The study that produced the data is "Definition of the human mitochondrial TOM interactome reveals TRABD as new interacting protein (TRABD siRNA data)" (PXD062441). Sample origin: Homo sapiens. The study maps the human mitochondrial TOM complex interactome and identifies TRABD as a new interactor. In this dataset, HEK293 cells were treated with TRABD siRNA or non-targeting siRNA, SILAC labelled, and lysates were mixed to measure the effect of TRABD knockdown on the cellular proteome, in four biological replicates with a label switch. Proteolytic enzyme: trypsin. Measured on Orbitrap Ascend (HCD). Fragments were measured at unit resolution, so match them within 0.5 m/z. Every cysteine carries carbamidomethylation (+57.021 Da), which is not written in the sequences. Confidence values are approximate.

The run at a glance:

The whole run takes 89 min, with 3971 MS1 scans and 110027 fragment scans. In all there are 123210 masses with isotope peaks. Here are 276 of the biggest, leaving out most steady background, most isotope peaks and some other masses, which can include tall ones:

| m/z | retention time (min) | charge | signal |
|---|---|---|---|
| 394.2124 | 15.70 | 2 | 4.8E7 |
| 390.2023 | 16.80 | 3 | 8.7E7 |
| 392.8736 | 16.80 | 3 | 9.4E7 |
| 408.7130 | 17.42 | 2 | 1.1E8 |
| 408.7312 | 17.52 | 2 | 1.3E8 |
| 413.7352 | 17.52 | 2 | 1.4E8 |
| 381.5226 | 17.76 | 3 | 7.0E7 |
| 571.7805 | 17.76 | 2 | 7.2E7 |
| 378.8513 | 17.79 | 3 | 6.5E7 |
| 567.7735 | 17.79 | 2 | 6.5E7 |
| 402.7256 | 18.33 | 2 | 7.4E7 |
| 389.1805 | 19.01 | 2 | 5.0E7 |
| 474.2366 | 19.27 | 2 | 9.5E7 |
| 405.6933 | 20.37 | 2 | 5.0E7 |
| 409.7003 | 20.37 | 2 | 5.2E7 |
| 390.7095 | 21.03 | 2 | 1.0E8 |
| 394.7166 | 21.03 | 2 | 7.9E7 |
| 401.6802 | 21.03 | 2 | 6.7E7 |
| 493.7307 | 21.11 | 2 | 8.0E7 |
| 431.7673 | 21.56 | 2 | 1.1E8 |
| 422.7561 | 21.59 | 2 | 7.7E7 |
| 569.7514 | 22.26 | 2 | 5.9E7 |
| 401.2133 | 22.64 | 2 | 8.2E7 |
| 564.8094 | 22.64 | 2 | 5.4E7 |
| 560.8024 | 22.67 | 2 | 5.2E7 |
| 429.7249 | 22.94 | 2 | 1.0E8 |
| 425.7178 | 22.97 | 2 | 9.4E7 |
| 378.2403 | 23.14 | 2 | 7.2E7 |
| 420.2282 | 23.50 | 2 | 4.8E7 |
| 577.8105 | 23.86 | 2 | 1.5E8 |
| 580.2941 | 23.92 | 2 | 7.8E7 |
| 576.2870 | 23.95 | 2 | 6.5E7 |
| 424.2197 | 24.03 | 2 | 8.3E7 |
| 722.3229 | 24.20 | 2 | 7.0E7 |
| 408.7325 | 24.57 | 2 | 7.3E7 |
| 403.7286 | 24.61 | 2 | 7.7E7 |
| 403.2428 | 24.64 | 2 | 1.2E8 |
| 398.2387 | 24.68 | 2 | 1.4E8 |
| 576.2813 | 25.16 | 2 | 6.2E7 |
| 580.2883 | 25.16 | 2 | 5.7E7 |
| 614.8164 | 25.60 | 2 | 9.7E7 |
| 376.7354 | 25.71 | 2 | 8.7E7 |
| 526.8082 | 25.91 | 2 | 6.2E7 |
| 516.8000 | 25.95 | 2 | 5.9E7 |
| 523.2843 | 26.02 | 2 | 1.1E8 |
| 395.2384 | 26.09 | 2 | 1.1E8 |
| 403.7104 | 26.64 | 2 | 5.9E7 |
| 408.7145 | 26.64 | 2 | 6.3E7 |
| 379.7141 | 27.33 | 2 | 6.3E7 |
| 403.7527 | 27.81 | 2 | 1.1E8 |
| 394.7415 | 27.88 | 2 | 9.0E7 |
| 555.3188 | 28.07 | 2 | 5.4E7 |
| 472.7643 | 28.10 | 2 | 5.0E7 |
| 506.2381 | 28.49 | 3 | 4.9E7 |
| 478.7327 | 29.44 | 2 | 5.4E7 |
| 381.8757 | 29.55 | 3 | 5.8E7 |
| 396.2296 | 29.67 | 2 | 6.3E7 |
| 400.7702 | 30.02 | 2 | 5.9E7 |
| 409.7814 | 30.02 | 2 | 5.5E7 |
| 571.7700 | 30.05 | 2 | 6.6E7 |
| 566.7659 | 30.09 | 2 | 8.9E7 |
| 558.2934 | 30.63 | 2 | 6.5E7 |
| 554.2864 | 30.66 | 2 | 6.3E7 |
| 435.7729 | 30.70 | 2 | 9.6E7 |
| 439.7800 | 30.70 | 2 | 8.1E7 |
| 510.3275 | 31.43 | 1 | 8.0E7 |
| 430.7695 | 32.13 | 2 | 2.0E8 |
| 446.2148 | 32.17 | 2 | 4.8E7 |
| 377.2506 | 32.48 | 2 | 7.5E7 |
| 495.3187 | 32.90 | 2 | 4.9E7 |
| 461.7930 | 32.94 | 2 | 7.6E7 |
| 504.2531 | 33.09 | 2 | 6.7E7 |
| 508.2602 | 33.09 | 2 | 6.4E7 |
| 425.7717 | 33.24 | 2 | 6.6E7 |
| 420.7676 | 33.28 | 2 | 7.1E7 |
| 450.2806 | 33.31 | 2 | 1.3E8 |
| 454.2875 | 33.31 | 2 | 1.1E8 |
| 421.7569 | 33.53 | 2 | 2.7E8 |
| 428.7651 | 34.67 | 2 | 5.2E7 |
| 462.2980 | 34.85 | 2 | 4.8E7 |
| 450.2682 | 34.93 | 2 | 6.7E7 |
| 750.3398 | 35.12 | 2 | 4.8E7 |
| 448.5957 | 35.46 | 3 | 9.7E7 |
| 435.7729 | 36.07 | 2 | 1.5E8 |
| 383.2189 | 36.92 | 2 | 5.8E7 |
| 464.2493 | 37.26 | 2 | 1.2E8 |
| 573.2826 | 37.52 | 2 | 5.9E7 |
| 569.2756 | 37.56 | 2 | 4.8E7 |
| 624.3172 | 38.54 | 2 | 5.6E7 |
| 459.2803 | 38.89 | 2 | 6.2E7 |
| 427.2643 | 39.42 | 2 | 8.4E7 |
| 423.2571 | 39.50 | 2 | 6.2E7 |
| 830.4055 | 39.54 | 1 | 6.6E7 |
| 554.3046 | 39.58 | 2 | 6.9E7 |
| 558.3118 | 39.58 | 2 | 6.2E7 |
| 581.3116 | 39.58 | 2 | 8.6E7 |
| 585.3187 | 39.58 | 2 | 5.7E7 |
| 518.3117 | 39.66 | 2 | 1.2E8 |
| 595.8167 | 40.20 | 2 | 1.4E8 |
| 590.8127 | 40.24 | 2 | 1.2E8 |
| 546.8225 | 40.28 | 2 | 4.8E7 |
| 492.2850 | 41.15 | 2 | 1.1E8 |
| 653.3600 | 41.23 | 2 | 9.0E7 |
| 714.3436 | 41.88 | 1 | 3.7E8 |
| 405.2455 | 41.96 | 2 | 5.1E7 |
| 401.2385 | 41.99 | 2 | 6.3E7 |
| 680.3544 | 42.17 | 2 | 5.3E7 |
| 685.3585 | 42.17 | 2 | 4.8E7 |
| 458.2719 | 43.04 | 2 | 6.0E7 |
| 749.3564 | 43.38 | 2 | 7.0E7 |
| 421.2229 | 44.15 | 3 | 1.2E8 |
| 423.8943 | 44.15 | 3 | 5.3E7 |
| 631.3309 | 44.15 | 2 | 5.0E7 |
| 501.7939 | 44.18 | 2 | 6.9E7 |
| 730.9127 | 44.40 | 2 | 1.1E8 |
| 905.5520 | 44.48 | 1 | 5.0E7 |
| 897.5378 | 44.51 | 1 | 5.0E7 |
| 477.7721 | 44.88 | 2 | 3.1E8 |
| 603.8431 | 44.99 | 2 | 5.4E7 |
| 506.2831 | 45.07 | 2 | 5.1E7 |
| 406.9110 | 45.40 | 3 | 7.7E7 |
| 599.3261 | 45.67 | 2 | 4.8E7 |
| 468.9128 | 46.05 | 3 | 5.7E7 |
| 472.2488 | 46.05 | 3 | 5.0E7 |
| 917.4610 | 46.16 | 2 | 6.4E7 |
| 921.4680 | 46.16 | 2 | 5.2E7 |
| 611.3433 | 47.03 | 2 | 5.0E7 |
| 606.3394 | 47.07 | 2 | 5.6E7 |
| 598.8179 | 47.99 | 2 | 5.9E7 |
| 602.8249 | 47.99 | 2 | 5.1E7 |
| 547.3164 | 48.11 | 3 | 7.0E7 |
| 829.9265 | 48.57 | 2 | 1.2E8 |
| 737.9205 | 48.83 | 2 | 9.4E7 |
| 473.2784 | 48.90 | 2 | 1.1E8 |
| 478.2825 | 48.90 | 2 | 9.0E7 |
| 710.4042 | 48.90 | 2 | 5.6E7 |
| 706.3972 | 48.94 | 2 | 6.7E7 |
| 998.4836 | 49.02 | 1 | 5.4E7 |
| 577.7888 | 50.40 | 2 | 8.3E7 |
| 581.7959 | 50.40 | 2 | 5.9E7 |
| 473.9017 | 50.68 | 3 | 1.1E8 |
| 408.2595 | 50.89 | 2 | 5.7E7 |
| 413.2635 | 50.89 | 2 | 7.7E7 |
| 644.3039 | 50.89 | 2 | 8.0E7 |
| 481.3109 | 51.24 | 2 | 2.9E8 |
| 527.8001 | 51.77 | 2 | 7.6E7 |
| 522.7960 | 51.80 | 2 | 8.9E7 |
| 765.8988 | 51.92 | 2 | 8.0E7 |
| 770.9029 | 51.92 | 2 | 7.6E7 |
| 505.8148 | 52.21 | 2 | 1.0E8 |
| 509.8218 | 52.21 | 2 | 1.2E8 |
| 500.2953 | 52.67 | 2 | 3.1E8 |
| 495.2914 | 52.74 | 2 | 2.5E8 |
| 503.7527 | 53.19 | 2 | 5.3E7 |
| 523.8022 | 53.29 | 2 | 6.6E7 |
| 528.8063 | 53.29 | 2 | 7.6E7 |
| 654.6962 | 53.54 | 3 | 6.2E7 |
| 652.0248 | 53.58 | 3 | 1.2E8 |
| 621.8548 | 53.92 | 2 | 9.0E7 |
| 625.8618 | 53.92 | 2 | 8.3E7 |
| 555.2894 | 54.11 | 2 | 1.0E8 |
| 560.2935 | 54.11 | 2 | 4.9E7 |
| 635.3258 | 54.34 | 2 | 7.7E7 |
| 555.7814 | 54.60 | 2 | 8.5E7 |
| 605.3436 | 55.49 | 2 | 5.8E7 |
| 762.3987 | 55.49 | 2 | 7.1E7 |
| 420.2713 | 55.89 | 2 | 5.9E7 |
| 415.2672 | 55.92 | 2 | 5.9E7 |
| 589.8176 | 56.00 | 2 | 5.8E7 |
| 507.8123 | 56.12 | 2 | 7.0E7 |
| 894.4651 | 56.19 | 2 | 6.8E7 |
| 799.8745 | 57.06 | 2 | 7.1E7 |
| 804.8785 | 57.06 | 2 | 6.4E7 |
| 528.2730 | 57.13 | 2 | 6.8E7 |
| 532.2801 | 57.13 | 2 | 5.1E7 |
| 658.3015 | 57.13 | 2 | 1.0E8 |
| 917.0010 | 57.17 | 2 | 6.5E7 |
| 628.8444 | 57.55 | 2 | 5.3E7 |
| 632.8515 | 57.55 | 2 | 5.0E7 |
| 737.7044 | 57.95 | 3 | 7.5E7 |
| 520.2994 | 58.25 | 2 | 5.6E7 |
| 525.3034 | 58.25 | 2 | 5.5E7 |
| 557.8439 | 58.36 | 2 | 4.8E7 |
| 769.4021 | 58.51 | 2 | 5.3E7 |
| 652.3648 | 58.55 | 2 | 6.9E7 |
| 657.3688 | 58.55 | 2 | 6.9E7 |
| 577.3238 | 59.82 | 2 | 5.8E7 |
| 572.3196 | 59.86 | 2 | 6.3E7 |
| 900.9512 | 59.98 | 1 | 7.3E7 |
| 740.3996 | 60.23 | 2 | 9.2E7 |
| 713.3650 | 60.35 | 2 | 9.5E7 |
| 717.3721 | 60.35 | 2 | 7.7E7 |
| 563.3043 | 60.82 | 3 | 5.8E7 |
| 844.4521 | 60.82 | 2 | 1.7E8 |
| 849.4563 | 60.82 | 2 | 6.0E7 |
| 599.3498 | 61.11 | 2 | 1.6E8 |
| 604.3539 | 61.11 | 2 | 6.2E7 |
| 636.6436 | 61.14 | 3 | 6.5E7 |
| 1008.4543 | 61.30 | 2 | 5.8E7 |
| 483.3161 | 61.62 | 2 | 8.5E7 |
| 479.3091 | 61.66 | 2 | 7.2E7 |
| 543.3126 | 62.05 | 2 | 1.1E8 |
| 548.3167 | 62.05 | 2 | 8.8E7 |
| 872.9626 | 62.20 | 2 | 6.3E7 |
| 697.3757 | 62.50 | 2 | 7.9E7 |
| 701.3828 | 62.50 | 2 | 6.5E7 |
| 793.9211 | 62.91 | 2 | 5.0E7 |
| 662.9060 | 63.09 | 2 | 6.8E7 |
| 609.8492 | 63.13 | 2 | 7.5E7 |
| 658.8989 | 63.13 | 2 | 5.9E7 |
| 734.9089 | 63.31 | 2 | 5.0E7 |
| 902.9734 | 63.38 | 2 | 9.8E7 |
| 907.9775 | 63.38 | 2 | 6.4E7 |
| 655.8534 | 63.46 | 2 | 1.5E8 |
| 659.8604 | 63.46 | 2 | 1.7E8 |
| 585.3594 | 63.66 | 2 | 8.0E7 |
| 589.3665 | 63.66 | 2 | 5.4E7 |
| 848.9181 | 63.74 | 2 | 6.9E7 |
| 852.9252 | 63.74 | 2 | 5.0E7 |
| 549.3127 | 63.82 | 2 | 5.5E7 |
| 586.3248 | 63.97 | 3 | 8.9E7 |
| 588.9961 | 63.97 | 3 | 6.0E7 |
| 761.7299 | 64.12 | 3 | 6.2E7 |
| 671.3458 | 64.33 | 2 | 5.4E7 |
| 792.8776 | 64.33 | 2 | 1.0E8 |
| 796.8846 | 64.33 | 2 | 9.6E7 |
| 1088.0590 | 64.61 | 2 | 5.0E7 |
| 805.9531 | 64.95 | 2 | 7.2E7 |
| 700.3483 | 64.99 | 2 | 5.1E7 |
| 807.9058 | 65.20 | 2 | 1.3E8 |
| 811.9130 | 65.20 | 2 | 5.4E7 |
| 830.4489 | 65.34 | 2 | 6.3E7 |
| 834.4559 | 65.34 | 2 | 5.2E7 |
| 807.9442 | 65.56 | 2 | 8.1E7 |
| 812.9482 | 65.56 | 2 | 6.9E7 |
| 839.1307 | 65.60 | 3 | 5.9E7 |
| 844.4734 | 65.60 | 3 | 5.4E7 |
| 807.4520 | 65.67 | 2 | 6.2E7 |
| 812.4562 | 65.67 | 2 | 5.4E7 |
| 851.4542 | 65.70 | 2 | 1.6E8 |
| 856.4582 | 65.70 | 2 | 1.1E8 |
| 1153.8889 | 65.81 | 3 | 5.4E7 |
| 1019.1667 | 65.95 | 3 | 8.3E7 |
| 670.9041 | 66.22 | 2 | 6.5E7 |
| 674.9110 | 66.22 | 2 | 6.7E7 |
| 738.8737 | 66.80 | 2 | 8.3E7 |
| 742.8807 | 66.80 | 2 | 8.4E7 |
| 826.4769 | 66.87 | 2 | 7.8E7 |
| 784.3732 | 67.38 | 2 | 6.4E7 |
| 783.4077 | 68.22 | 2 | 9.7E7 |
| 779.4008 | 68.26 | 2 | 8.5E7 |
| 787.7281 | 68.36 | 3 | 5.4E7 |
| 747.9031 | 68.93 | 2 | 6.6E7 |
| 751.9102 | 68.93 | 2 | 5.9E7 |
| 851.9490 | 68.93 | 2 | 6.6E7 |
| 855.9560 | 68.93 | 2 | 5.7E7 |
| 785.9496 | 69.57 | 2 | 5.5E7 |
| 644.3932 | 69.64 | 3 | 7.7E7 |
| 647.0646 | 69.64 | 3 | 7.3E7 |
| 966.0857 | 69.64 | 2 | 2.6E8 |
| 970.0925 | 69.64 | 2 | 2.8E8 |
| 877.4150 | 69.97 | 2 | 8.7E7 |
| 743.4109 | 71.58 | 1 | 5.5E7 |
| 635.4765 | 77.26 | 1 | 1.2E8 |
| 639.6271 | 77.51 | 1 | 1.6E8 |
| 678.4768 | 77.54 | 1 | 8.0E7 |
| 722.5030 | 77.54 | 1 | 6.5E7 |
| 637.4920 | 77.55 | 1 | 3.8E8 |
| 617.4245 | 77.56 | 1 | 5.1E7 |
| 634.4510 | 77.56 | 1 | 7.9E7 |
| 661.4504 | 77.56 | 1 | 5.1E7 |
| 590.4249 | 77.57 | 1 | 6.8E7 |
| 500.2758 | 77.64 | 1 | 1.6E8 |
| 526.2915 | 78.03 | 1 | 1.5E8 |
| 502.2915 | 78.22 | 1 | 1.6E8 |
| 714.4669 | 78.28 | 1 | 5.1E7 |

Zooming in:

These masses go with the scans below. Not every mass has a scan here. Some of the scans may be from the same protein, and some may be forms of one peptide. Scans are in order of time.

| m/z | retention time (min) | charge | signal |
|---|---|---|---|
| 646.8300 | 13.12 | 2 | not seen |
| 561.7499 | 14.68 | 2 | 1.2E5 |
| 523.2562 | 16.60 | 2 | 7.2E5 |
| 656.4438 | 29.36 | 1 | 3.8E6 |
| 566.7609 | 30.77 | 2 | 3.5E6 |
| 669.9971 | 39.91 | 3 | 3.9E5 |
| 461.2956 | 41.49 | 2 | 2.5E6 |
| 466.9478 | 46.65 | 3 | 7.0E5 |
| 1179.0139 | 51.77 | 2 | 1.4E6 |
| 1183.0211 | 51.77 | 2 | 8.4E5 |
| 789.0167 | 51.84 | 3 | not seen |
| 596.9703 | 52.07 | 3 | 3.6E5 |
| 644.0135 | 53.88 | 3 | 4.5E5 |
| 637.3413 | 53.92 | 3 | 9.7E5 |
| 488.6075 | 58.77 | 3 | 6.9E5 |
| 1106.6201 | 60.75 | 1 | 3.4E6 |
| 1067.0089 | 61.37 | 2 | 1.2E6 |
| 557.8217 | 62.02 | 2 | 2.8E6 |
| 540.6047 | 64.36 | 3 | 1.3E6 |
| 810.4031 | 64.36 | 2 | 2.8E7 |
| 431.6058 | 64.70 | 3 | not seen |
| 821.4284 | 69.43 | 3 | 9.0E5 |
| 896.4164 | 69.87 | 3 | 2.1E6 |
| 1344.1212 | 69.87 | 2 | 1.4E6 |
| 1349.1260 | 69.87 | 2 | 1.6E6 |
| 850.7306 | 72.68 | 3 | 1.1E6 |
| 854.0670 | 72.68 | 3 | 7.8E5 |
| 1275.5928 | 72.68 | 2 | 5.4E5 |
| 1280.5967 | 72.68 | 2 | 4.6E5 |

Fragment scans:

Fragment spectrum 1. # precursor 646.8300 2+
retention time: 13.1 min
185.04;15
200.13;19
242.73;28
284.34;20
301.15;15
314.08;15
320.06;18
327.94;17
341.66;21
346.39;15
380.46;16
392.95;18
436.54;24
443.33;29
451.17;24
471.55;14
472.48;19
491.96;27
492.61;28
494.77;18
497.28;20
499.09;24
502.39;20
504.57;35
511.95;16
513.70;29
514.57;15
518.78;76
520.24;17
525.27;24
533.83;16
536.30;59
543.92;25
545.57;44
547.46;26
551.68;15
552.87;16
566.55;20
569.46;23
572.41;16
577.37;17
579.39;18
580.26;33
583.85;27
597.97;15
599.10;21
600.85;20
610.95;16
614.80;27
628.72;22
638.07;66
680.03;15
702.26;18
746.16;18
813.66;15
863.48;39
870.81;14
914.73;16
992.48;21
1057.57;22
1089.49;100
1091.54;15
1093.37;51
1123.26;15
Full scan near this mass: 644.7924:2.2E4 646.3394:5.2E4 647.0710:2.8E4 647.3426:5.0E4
Possible peptides:
#1 QATENAK(+8.01)EEVR(+10.01) (confidence 0.95)
Annotated peaks:
prec-H2O++ 638.07
y9 1093.37
y7 863.48
b5 543.92
y8 992.48
y1 185.04
b6-NH3 597.97

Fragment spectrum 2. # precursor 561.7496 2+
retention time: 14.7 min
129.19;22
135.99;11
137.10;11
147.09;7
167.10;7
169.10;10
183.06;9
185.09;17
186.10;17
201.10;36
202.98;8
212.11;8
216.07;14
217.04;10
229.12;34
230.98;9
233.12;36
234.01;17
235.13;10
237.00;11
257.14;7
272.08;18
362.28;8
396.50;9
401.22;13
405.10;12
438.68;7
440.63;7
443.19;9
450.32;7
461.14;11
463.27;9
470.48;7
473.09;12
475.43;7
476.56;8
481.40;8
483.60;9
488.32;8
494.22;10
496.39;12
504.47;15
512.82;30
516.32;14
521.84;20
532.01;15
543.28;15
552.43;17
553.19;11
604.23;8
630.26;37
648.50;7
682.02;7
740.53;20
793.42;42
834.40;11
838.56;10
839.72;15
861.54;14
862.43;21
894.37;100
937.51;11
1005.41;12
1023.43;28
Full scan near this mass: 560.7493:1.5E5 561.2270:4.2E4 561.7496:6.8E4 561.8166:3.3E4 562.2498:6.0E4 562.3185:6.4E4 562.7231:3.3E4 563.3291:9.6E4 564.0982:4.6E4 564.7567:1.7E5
Possible peptides:
#1 VETYNDESR(+10.01) (confidence 0.99)
Annotated peaks:
y7 894.37
y6 793.42
y5 630.26
a2 201.10
b2 229.12
y8 1023.43
y2 272.08
y1 185.09
y4 516.32
y3 401.22
y8-H2O 1005.41
imm(Y) 135.99
b7-NH3 834.40
y7-H2O++ 438.68
y1-H2O 167.10

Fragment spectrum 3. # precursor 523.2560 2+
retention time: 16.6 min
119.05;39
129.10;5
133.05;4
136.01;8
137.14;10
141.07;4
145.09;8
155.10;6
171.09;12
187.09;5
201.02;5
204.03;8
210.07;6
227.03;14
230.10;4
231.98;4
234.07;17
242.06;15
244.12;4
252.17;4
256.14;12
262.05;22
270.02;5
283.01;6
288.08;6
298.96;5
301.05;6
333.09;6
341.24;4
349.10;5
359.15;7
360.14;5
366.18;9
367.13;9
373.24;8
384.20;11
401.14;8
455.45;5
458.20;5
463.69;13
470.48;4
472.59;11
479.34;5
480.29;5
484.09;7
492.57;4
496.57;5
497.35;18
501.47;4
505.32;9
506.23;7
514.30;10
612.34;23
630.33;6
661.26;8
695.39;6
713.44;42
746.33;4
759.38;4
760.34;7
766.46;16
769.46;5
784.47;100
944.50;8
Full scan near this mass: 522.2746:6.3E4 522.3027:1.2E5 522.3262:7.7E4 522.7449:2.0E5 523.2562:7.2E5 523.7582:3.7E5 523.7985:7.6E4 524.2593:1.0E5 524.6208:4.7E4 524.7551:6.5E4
Possible peptides:
#1 TCATDLQTK(+8.01) (confidence 0.99)
Annotated peaks:
y7 784.47
y6 713.44
y5 612.34
b2 262.05
y4 497.35
a2 234.07
y7-H2O 766.46
y8-H2O++ 463.69
y2 256.14
y3 384.20
prec-H2O++ 514.30
y1-H2O 137.14
y3-NH3 367.13
y3-H2O 366.18
y8 944.50
y1 155.10
b3 333.09
y6-H2O 695.39
y4-H2O 479.34
b2-H2O 244.12

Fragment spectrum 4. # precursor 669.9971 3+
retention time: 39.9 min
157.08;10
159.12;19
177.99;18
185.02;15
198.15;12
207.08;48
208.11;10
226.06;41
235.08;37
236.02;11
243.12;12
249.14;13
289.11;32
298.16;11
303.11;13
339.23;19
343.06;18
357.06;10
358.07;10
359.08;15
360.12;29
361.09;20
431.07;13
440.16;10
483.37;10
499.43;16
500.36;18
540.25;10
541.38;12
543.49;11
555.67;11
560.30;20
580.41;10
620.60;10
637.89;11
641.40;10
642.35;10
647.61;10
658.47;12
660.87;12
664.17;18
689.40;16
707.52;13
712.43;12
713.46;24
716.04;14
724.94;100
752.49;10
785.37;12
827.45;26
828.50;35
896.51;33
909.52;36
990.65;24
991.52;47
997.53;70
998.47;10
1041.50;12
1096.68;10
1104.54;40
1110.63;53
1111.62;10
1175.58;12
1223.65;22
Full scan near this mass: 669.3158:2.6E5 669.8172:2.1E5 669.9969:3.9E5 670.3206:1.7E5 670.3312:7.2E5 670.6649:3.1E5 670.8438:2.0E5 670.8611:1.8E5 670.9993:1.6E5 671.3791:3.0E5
Possible peptides:
#1 CQAAEPQIITGSHDTTIR(+10.01) (confidence 0.99)
Annotated peaks:
y13++ 724.94
y9 997.53
y10 1110.63
y8 896.51
b2 289.11
b3 360.12
y11 1223.65
b5 560.30
y4 500.36
prec-H2O+++ 664.17
y9++ 499.43
y13-H2O++ 716.04
b4 431.07
b7 785.37
y2 298.16
y6 752.49
y9 isotope 998.47
y10 isotope 1111.62
y4-NH3 483.37

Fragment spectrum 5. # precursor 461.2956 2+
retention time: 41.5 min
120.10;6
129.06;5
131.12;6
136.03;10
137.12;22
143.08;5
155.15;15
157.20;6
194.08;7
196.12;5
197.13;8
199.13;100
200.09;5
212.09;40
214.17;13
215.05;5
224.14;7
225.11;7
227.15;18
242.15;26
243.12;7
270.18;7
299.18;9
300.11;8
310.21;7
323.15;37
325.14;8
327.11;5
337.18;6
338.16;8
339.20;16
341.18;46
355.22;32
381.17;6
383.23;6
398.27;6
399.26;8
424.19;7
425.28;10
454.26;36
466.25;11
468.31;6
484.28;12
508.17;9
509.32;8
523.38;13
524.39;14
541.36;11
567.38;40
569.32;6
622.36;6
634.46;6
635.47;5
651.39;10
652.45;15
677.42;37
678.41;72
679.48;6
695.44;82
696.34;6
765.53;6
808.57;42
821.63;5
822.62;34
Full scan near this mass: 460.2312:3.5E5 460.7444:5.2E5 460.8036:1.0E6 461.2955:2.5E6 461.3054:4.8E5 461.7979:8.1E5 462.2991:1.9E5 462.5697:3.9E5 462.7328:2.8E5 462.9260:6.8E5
Possible peptides:
#1 IIQLIEGK(+8.01) (confidence 0.99)
Annotated peaks:
a2 199.13
y6 695.44
y6-NH3 678.41
y3 341.18
y7 808.57
y5 567.38
y2 212.09
y3-H2O 323.15
y4 454.26
b3 355.22
y1-H2O 137.12
b2 227.15
y6-H2O++ 339.20
y1 155.15
b3-NH3 338.16
y2-H2O 194.08
b3-H2O 337.18
b4 468.31
y6 isotope 696.34
y6-NH3 isotope 679.48

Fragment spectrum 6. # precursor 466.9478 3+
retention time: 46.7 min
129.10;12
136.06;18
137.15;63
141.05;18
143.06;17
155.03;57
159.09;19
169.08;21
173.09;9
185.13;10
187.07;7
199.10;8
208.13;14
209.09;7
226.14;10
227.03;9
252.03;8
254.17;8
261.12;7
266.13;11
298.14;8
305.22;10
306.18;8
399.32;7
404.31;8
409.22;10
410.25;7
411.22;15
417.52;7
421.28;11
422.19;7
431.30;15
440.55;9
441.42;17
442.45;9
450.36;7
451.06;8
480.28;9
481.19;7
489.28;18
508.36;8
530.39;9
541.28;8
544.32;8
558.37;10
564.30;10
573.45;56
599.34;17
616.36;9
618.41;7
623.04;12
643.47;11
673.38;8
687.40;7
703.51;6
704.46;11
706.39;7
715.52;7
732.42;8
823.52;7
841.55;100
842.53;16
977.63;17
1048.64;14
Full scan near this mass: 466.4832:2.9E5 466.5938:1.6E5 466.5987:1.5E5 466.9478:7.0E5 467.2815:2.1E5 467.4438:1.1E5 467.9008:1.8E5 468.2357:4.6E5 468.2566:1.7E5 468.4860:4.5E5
Possible peptides:
#1 GPVPAK(+8.01)PTVLFEK(+8.01) (confidence 0.99)
Annotated peaks:
y7 841.55
y1-H2O 137.15
b2 or y1 155.03
y10++ 573.45
y8++ 489.28
y8 977.63
y7 isotope 842.53
y3 431.30
y9 1048.64
y11++ or b12++ 623.04
y7++ 421.28
y5 643.47
b6 or b11++ 558.37
a3 226.14
y8-H2O++ 480.28
y4 544.32
b5-H2O 404.31
b3 254.17
y7-H2O 823.52

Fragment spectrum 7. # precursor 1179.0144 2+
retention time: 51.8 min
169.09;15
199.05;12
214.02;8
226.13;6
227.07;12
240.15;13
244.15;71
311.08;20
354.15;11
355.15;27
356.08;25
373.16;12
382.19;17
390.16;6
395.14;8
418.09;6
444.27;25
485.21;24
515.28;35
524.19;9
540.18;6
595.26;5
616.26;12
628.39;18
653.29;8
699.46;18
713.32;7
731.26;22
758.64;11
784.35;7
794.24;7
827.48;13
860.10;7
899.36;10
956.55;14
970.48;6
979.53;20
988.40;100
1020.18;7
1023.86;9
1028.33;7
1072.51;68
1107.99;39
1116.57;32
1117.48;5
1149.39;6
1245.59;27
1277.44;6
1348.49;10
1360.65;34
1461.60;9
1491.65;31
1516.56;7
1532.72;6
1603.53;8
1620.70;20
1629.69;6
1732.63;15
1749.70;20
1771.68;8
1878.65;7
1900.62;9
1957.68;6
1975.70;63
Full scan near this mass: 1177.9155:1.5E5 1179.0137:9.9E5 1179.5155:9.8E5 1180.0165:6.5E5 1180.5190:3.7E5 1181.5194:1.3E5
Possible peptides:
#1 AAAPAPEEEMDECEQALAAEPK (confidence 0.99)
Annotated peaks:
y17++ 988.40
y2 244.15
y19++ 1072.51
y17 1975.70
y20++ 1107.99
y5 515.28
y12 1360.65
y10 1116.57
y13 1491.65
y3-H2O 355.15
y11 1245.59
y4 444.27
b4 311.08
y14 1620.70
y15 1749.70
y17-H2O++ or b10-H2O 979.53
y7 699.46
y6 628.39
b5 382.19
y15-NH3 1732.63
y9 956.55
y8 827.48
y3 373.16
y2-NH3 227.07
a5 354.15
y18++ 1023.86
y14-NH3 1603.53
b3 214.02
y16 1878.65
y17-H2O 1957.68
y2-H2O 226.13
y10 isotope 1117.48

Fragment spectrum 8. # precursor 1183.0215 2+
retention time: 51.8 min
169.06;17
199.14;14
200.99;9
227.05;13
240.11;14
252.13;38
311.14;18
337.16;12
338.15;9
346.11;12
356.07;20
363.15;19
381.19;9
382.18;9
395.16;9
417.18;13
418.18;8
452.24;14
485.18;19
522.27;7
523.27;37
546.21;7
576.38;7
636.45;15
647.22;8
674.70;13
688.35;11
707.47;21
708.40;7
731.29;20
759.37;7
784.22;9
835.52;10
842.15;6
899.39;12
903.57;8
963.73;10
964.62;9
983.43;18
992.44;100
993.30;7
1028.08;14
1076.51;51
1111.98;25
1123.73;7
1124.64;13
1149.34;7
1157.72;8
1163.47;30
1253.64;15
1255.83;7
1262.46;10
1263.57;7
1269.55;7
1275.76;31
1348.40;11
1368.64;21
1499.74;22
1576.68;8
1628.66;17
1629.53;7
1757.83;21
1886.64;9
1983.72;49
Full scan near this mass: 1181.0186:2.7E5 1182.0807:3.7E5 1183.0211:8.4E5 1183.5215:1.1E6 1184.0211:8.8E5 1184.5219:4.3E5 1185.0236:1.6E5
Against scan 7, the neutral mass is about 8.01 Da heavier. The peaks in common include scan 7's b4 and b5. Shifted by that mass: that scan's y2 to 252.13, y3 to 381.19, y4 to 452.24, y5 to 523.27, y6 to 636.45.
Possible peptides:
#1 AAAPAPEEEMDECEQALAAEPK(+8.01) (confidence 0.99)
Annotated peaks:
y17++ 992.44
y19++ 1076.51
y17 1983.72
y2 252.13
y5 523.27
y20++ 1111.98
y13 1499.74
y15 1757.83
y7 707.47
y12 1368.64
y3-H2O 363.15
b4 311.14
y17-H2O++ 983.43
y14 1628.66
y11 1253.64
y6 636.45
y4 452.24
y18++ 1028.08
y10 1124.64
y8 835.52
b5 382.18
y3 381.19
y16 1886.64
y14 isotope 1629.53
y7 isotope 708.40

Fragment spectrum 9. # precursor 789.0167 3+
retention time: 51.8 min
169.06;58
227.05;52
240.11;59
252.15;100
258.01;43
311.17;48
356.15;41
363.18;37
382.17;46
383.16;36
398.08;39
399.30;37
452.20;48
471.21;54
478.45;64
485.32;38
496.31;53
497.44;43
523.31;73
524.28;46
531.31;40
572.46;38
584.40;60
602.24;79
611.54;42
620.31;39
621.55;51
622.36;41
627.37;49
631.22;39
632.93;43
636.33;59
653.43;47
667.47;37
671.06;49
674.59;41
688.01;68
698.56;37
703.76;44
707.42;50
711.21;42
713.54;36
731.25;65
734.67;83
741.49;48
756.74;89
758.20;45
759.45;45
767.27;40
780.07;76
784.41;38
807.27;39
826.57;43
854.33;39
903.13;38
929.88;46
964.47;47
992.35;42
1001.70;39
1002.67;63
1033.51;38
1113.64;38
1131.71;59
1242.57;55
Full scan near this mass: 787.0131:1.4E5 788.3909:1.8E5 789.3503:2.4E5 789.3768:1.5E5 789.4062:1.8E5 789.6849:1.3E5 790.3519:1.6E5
The same neutral mass as scan 8, in a different charge state and at about the same time. The peaks in common include scan 8's b4, b5, y2, y4, y5, y6, y7 and y17++.
Possible peptides:
#1 AAAPAPEEEMDECEQALAAEPK(+8.01) (confidence 0.90)
Annotated peaks:
y2 252.15
y5 523.31
y6 636.33
b12++ 621.55
y7 707.42
y11++ 627.37
y4 452.20
b4 311.17
y9 964.47
b5 382.17
y17++ 992.35

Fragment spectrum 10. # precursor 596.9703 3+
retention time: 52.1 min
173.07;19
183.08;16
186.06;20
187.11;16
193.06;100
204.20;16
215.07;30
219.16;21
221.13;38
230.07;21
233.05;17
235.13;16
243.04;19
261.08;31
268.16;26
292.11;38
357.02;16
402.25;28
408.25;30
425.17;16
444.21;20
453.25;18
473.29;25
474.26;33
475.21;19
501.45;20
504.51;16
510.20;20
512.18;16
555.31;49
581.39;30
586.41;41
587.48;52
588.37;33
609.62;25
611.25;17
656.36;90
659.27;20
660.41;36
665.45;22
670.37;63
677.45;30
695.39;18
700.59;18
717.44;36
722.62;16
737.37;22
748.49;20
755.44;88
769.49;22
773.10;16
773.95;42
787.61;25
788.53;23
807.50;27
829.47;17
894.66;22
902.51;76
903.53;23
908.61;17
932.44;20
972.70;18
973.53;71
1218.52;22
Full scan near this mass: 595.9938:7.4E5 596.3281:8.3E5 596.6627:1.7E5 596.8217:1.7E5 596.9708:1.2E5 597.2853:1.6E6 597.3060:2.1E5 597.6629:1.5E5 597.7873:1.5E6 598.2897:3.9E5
Possible peptides:
#1 LETQVWEAHNPLTDK(+8.01) (confidence 0.70)
Annotated peaks:
y13++ 773.95
y5 581.39
a2 215.07
y6-H2O 677.45
y10 1218.52
y11++ 659.27
y3++ 186.06
b2 243.04
y6 695.39

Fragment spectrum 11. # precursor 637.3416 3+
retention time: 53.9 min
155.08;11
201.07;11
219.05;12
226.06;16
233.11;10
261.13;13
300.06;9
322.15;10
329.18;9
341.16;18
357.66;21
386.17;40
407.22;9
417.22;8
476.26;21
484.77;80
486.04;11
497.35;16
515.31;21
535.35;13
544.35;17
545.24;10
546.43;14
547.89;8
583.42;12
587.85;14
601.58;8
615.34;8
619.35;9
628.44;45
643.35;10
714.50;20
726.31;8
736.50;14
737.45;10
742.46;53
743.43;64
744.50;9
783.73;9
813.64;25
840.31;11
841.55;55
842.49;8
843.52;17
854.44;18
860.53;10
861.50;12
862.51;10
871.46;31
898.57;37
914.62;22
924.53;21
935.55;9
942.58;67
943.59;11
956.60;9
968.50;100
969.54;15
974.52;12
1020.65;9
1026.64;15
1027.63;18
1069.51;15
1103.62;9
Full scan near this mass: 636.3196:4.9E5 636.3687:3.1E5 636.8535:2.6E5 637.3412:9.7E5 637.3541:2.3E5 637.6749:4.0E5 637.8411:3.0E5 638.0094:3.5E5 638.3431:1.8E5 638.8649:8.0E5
Possible peptides:
#1 FLREPVVTPQDLEGPGR (confidence 0.99)
Annotated peaks:
y9 968.50
y9++ 484.77
b8 942.58
y7 743.43
b7 841.55
b6 742.46
y6 628.44
y4 386.17
y8 871.46
y5 515.31
b8-H2O 924.53
a6 714.50
y8-NH3 854.44
y10 1069.51
y9 isotope 969.54
b4 546.43
b2 261.13
y10++ 535.35
b8 isotope 943.59
b15++ 840.31
b5 643.35
a2 233.11
y7 isotope 744.50
y3 329.18
b3 417.22
b7 isotope 842.49

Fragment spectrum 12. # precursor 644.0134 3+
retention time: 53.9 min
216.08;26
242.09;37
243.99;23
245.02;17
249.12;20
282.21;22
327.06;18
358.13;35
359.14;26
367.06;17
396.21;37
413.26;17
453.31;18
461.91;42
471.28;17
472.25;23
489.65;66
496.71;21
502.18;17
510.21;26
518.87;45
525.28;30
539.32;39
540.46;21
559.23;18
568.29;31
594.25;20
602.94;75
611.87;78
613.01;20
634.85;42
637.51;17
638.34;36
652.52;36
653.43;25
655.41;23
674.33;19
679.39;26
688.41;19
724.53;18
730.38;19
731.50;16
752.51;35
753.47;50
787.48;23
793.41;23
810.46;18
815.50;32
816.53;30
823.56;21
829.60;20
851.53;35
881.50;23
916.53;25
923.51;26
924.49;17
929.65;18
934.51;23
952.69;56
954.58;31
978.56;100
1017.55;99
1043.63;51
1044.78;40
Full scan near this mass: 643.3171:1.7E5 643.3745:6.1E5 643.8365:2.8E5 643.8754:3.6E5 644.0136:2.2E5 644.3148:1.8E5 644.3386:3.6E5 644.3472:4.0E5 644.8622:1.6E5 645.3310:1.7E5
Possible peptides:
#1 FLR(+10.01)EPVVTPQDLEGPGR(+10.01) (confidence 0.99)
Annotated peaks:
y9 978.56
y9++ 489.65
b8 952.69
y7 753.47
b4-NH3 539.32
y2 242.09
y4 396.21
y6 638.34
b6 or y14++ 752.51
b7 851.53
y5 525.28
b14-H2O++ 787.48
y8 881.50
a7 823.56

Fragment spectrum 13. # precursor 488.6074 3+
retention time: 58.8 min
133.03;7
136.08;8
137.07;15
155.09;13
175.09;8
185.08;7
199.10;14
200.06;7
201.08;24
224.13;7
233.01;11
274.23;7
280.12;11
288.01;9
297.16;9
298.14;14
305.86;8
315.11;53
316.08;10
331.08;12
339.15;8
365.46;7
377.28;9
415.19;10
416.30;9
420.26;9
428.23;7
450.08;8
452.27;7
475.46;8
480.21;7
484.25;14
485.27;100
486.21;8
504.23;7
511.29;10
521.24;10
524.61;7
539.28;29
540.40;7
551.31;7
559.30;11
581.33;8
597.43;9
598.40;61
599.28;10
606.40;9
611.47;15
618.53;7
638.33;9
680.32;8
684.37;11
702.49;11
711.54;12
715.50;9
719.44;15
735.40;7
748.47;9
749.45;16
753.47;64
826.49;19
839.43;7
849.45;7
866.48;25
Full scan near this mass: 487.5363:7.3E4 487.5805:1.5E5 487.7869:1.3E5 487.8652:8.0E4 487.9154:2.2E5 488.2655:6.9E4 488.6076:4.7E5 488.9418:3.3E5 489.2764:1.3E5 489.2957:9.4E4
Possible peptides:
#1 SK(+8.01)DSLVDIIGICK(+8.01) (confidence 0.99)
Annotated peaks:
y4 485.27
b7 753.47
y5 598.40
y2 315.11
b5 539.28
b8 866.48
y7 826.49
y2-NH3 298.14
y1 155.09
y6 711.54
y5 isotope 599.28
y2-H2O 297.16
b7++ 377.28
b6 638.33
b3 339.15
y4 isotope 486.21
y5-NH3 581.33
b2 224.13
y3 428.23
b5 isotope 540.40
b8-NH3 849.45
b7-H2O 735.40

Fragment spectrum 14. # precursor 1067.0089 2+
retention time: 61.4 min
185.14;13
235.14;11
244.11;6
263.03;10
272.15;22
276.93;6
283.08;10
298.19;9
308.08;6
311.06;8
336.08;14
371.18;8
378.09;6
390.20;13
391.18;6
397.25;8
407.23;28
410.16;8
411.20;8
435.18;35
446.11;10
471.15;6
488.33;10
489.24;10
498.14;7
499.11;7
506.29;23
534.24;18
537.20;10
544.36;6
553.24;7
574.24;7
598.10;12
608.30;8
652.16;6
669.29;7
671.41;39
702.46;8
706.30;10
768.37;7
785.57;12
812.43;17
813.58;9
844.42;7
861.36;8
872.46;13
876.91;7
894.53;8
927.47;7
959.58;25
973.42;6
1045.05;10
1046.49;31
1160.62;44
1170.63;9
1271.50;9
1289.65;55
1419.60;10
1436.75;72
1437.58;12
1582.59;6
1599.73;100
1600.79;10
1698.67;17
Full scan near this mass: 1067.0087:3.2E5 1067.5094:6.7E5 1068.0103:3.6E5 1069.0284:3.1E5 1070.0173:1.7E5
Possible peptides:
#1 VGDYVYFENSSSNPYLIR(+10.01) (confidence 0.99)
Annotated peaks:
y13 1599.73
y12 1436.75
y11 1289.65
y10 1160.62
y5 671.41
b4 435.18
y9 1046.49
a4 407.23
y8 959.58
a5 506.29
b3 272.15
b5 534.24
y1 185.14
y7 872.46
y6 785.57
y12 isotope 1437.58
y12-NH3 1419.60
y13 isotope 1600.79
y2 298.19
y4 574.24
a6 669.29
b7 844.42
y6-NH3 768.37
b8 973.42
a3 244.11

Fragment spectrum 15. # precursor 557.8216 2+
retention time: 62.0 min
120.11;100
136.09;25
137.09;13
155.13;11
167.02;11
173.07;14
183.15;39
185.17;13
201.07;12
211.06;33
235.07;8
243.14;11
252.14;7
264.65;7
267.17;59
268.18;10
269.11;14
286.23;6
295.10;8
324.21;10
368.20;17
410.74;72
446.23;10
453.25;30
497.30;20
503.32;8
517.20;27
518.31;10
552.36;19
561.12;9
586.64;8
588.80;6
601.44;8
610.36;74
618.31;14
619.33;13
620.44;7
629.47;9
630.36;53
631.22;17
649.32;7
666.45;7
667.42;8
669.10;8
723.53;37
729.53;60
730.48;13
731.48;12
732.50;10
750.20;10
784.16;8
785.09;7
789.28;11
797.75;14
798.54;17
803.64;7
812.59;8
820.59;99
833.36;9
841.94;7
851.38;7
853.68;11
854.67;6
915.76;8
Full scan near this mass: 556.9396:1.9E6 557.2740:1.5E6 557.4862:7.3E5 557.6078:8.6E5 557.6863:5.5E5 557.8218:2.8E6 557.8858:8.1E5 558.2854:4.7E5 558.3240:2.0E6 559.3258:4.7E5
Possible peptides:
#1 FFPLIEVNK(+8.01) (confidence 0.99)
Annotated peaks:
y7 820.59
y5 610.36
y7++ 410.74
a2 267.17
y6 723.53
y4 497.30
y3 368.20
b5 618.31
y2 269.11
y1 155.13
b2 295.10
y2-NH3 252.14
y7-NH3 803.64

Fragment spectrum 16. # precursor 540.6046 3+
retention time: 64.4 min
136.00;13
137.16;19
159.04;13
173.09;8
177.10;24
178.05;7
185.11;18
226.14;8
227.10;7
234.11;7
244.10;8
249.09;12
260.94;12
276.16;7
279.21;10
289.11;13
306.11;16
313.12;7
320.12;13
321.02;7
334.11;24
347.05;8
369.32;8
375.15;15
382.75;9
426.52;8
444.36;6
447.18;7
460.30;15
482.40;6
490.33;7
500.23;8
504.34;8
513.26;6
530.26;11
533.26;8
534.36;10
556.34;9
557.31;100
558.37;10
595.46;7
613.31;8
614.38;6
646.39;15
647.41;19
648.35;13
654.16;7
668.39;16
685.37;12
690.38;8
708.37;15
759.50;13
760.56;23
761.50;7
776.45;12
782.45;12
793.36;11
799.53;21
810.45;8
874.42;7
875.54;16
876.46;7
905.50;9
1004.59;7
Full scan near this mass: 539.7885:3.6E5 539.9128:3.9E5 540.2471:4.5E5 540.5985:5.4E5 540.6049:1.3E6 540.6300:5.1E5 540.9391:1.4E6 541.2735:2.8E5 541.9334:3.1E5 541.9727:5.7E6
Possible peptides:
#1 WFLTCINQPQFR(+10.01) (confidence 0.98)
Annotated peaks:
y4 557.31
b2 334.11
y6 799.53
y1 185.11
y5-NH3 668.39
a2 306.11
y3 460.30
b5 708.37
y5 685.37
b4-H2O 530.26
y4++ 279.21
y4 isotope 558.37
b5-H2O 690.38
b3 447.18

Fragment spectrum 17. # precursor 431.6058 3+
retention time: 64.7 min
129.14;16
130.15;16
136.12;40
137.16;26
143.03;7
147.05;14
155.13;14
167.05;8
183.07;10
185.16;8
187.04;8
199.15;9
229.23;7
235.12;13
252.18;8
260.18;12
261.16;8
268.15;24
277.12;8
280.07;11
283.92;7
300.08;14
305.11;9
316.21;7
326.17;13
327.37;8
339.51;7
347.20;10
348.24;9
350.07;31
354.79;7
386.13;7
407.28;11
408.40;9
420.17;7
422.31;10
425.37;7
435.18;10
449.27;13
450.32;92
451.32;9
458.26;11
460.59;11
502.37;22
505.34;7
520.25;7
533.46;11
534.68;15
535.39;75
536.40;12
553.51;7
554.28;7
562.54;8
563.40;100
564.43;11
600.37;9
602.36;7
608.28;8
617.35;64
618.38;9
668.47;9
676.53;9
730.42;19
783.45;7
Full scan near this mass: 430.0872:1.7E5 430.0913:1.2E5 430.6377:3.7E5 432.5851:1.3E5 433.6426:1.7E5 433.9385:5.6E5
Possible peptides:
#1 R(+10.01)ILGLLDAYLK(+8.01) (confidence 0.99)
Annotated peaks:
b5 563.40
b4 450.32
y5 617.35
imm(Y) 136.12
y2 268.15
y4 502.37
y6 730.42
y1 155.13
b5 isotope 564.43
y7++ or a4 422.31
b4 isotope 451.32
y5 isotope 618.38
b6 676.53
a2 252.18

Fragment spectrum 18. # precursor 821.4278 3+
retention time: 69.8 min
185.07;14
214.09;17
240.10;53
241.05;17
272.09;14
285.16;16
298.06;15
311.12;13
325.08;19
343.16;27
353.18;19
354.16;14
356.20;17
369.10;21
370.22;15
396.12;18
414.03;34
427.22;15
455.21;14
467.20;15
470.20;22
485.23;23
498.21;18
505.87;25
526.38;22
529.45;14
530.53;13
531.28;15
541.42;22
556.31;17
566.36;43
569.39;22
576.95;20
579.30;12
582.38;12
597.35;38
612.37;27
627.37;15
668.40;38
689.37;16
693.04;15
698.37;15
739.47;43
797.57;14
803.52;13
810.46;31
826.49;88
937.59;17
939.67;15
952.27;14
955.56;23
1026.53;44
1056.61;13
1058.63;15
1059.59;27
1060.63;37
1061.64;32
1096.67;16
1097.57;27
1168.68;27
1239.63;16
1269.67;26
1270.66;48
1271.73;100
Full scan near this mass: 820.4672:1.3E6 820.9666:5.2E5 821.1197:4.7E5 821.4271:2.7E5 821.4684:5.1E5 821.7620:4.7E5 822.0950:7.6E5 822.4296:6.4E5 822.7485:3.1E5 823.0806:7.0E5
Possible peptides:
#1 EAAAAAAAAVAAAAAAAAAAEPYPVSGAK(+8.01) (confidence 0.99)
Annotated peaks:
y8 826.49
y10 1026.53
y6 566.36
y25++ 1060.63
y8++ or b5 414.03
y11 1097.57
b16++ 612.37
y12 1168.68
b4 343.16
y9 955.56
b6 485.23
b14++ 541.42
b15++ 576.95
y4-NH3 353.18
b4-H2O 325.08
b5-H2O 396.12
b7 556.31
y13 1239.63
b6-H2O 467.20
b9 698.37
y4 370.22
b8 627.37
b3 272.09

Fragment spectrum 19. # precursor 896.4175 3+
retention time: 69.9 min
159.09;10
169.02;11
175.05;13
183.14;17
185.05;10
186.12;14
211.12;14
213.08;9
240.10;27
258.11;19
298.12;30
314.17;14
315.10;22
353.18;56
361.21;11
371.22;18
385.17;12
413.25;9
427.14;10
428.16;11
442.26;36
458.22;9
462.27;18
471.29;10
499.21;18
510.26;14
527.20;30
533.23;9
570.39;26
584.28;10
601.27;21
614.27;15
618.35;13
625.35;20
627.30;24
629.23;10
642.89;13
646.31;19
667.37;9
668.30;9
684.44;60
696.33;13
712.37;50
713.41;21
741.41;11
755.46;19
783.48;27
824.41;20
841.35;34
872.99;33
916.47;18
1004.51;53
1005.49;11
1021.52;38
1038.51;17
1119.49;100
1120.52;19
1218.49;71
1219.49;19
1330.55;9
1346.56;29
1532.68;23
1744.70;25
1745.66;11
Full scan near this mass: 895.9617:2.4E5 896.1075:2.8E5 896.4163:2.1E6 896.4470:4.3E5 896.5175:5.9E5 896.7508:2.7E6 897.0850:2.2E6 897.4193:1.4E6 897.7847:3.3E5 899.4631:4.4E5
Possible peptides:
#1 GQELAFPLSPDWQVDYESYTWR (confidence 0.99)
Annotated peaks:
y8 1119.49
y9 1218.49
y7 1004.51
y5 712.37
y16++ 1021.52
y6 841.35
y13++ 872.99
b3-NH3 298.12
y10 1346.56
y13 1744.70
y11 1532.68
b3 315.10
y5 isotope 713.41
y4 625.35
y12++ or y6-NH3 824.41
y8 isotope 1120.52
b6 646.31
y9 isotope 1219.49
b5 499.21
y14++ 916.47
y3 462.27
b2 186.12
a6 618.35
y1 175.05
y7 isotope 1005.49
b4 428.16
b2-NH3 169.02
y13 isotope 1745.66
y2 361.21
a5 471.29
imm(W) 159.09
b6-NH3 629.23

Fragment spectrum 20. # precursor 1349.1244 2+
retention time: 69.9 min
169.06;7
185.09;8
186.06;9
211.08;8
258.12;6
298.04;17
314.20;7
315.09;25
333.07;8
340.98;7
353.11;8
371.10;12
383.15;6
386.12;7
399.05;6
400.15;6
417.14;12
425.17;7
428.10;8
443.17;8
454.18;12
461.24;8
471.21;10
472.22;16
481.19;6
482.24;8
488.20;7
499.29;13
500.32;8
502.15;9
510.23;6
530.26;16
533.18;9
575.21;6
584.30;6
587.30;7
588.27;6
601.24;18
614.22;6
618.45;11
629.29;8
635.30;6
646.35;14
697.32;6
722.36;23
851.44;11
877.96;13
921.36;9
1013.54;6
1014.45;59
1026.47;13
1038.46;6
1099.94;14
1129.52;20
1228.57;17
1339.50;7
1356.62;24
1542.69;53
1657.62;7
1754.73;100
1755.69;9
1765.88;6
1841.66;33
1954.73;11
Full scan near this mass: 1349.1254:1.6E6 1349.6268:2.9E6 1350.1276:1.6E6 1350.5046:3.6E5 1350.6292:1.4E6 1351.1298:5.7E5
Relative to scan 19, the neutral mass is about 10.00 Da heavier. Shared peaks include scan 19's b2, b3, b4, b5 and b6. Moved by the same mass: that scan's y1 to 185.09, y2 to 371.10, y3 to 472.22, y4 to 635.30, y5 to 722.36.
Possible peptides:
#1 GQELAFPLSPDWQVDYESYTWR(+10.01) (confidence 0.99)
Annotated peaks:
y13 1754.73
y7 1014.45
y11 1542.69
y14 1841.66
b3 315.09
y10 1356.62
y5 722.36
y8 1129.52
y9 1228.57
b3-NH3 298.04
y3 472.22
y17++ 1099.94
b6 646.35
y16++ 1026.47
b5 499.29
y13++ 877.96
y3-H2O 454.18
y2 371.10
y15 1954.73
y6 851.44
a5 471.21
b2 186.06
y14++ 921.36
y13 isotope 1755.69
b6-NH3 629.29
b5-NH3 482.24
b4 428.10
y2-H2O 353.11
y1 185.09
y10-NH3 1339.50
b2-NH3 169.06
y12 1657.62
y4 635.30
b5-H2O 481.19

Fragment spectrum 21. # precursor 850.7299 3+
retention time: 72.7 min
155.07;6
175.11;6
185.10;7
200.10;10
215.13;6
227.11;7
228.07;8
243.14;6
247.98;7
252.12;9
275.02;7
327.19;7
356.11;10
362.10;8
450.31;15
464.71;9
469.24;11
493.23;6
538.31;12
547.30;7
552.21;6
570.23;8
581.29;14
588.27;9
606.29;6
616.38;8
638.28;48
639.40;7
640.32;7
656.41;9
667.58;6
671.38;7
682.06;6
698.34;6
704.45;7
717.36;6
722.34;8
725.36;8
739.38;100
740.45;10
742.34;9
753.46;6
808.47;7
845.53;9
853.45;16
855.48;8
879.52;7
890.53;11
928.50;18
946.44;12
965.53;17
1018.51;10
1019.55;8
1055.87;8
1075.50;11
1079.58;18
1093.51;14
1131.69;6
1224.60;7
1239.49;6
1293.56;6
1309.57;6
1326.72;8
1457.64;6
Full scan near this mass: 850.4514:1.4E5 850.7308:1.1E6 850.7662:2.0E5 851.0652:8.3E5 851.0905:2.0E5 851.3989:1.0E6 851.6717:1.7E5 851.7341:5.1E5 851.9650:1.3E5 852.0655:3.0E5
Possible peptides:
#1 FPEELTQTFMSCNLITGMFQR (confidence 0.99)
Annotated peaks:
y6 739.38
y5 638.28
b8-H2O 928.50
y9 1079.58
y8 965.53
y14++ 853.45
y3 450.31
b9 1093.51
y4 581.29
b8 946.44
b9-H2O 1075.50
y6 isotope 740.45
b3-H2O 356.11
a5 588.27
b4++ 252.12
b11++ 656.41
b5 616.38
y11 1326.72
b2-NH3 228.07
y6-NH3 722.34
b10 1224.60
y5 isotope 639.40
b2-H2O 227.11
b11-H2O 1293.56
y1 175.11
y11-NH3 1309.57
y10 1239.49
b6 717.36
y12 1457.64

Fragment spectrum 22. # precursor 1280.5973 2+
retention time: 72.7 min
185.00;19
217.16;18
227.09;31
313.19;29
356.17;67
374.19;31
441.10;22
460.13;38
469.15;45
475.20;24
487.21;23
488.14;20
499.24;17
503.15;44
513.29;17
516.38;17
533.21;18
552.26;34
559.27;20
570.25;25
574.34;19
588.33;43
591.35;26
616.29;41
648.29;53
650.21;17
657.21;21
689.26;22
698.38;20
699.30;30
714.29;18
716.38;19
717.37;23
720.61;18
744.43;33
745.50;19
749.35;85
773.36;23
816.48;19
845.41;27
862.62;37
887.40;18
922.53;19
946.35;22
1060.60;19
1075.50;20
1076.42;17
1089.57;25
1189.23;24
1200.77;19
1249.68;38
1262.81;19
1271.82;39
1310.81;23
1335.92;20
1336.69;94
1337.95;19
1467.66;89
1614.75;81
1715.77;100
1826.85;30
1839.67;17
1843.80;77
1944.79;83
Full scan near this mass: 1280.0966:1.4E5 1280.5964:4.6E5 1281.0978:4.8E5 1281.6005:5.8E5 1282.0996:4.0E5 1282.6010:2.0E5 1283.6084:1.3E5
Compared with scan 21, this peptide measures about 10.01 Da heavier. Shared peaks include scan 21's b5, b6 and b8. Moved by the same mass: scan 21's y1 to 185.00, y3 to 460.13, y4 to 591.35, y5 to 648.29, y6 to 749.35.
Possible peptides:
#1 FPEELTQTFMSCNLITGMFQR(+10.01) (confidence 0.99)
Annotated peaks:
y14 1715.77
y11 1336.69
y12 1467.66
y6 749.35
y16 1944.79
y13 1614.75
y15 1843.80
b3-H2O 356.17
y5 648.29
b4 503.15
a5 588.33
b5 616.29
prec-H2O++ 1271.82
y3 460.13
y10 1249.68
y7 862.62
b2-H2O 227.09
b3 374.19
b6-H2O 699.30
y15-NH3 1826.85
y2 313.19
b7 845.41
y4 591.35
y9 1089.57
a4 475.20
b6 717.37
a6 689.26
b8 946.35
b9-H2O 1075.50
y4-NH3 574.34
y15++ 922.53
y1 185.00
a2 217.16

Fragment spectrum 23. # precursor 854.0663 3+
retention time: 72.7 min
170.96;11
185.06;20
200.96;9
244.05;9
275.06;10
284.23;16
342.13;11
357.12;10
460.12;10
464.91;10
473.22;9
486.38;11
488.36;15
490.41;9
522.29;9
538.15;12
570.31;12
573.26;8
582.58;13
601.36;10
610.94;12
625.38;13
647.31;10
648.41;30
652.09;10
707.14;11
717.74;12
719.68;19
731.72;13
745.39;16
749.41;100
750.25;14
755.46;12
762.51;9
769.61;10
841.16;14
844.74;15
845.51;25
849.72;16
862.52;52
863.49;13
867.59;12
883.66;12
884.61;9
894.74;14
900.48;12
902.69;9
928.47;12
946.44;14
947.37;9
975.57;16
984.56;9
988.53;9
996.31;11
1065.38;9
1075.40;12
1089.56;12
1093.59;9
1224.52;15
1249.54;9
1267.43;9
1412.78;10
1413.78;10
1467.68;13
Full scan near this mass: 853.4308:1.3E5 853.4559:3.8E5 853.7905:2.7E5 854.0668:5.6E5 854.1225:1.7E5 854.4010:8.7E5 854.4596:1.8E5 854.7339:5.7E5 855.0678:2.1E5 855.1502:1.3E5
The same neutral mass as scan 22, at another charge and at about the same time. Recurring here: scan 22's b8, y1, y5, y6, y7, y9, y10 and y12.
Possible peptides:
#1 FPEELTQTFMSCNLITGMFQR(+10.01) (confidence 0.99)
Annotated peaks:
y6 749.41
y7 862.52
y5 648.41
b7 845.51
y1 185.06
y8 975.57
b10 1224.52
y8++ 488.36
b8 946.44
y6 isotope 750.25
y7 isotope 863.49
y10++ 625.38
y12 1467.68
b8-H2O 928.47
y9 1089.56
b11-H2O++ 647.31
b8 isotope 947.37
y10 1249.54
b9 1093.59

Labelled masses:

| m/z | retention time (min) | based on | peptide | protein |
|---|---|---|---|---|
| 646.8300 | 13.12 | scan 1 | QATENAK(+8.01)EEVR(+10.01) | EEF1G |
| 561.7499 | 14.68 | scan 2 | VETYNDESR(+10.01) | RPA1 |
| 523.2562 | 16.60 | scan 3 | TCATDLQTK(+8.01) | BPNT1 |
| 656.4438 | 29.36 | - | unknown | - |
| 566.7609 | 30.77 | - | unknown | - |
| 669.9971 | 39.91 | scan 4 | CQAAEPQIITGSHDTTIR(+10.01) | PLRG1 |
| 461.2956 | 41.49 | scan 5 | IIQLIEGK(+8.01) | BPNT1 |
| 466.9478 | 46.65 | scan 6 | GPVPAK(+8.01)PTVLFEK(+8.01) | MAP1S |
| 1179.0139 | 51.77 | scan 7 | AAAPAPEEEMDECEQALAAEPK | EEF1G |
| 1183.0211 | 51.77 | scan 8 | AAAPAPEEEMDECEQALAAEPK(+8.01) | EEF1G |
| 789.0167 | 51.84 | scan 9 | AAAPAPEEEMDECEQALAAEPK(+8.01) | EEF1G |
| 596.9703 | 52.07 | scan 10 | LETQVWEAHNPLTDK(+8.01) (uncertain) | MTA1, if the peptide is right |
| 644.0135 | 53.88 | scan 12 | FLR(+10.01)EPVVTPQDLEGPGR(+10.01) | MAP1S |
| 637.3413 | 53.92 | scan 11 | FLREPVVTPQDLEGPGR | MAP1S |
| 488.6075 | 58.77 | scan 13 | SK(+8.01)DSLVDIIGICK(+8.01) | RPA1 |
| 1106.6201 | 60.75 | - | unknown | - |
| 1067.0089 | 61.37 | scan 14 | VGDYVYFENSSSNPYLIR(+10.01) | MTA1 (or a close relative) |
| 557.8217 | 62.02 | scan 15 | FFPLIEVNK(+8.01) | RPA1 |
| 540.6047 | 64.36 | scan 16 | WFLTCINQPQFR(+10.01) | EEF1G |
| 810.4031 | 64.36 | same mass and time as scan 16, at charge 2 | WFLTCINQPQFR(+10.01) | EEF1G |
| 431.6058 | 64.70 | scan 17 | R(+10.01)ILGLLDAYLK(+8.01) | EEF1G |
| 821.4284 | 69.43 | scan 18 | EAAAAAAAAVAAAAAAAAAAEPYPVSGAK(+8.01) | ALKBH5 |
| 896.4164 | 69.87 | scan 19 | GQELAFPLSPDWQVDYESYTWR | EEF1G |
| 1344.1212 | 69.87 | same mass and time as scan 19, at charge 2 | GQELAFPLSPDWQVDYESYTWR | EEF1G |
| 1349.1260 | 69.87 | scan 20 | GQELAFPLSPDWQVDYESYTWR(+10.01) | EEF1G |
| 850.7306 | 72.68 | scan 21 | FPEELTQTFMSCNLITGMFQR | EEF1G |
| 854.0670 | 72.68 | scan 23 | FPEELTQTFMSCNLITGMFQR(+10.01) | EEF1G |
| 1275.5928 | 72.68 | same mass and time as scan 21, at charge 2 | FPEELTQTFMSCNLITGMFQR | EEF1G |
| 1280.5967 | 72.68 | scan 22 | FPEELTQTFMSCNLITGMFQR(+10.01) | EEF1G |

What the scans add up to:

- Scans 1, 7, 8, 9, 16, 17, 19, 20, 21, 22 and 23: 6 peptides of Elongation factor 1-gamma (EEF1G, P26641). These scans cover residues 126-147, 190-201, 254-275, 328-348 and 379-400 of its 437 residues.
- Scans 2, 13 and 15: 3 peptides of Replication protein A 70 kDa DNA-binding subunit (RPA1, P27694). These scans cover residues 245-253, 312-324 and 578-586 of its 616 residues.
- Scans 3 and 5: 2 peptides of 3'(2'),5'-bisphosphate nucleotidase 1 (BPNT1, O95861). These scans cover residues 41-49 and 225-232 of its 308 residues.
- Scans 6, 11 and 12: 2 peptides of Microtubule-associated protein 1S (MAP1S, Q66K74). These scans cover residues 375-387 and 453-469 of its 1059 residues.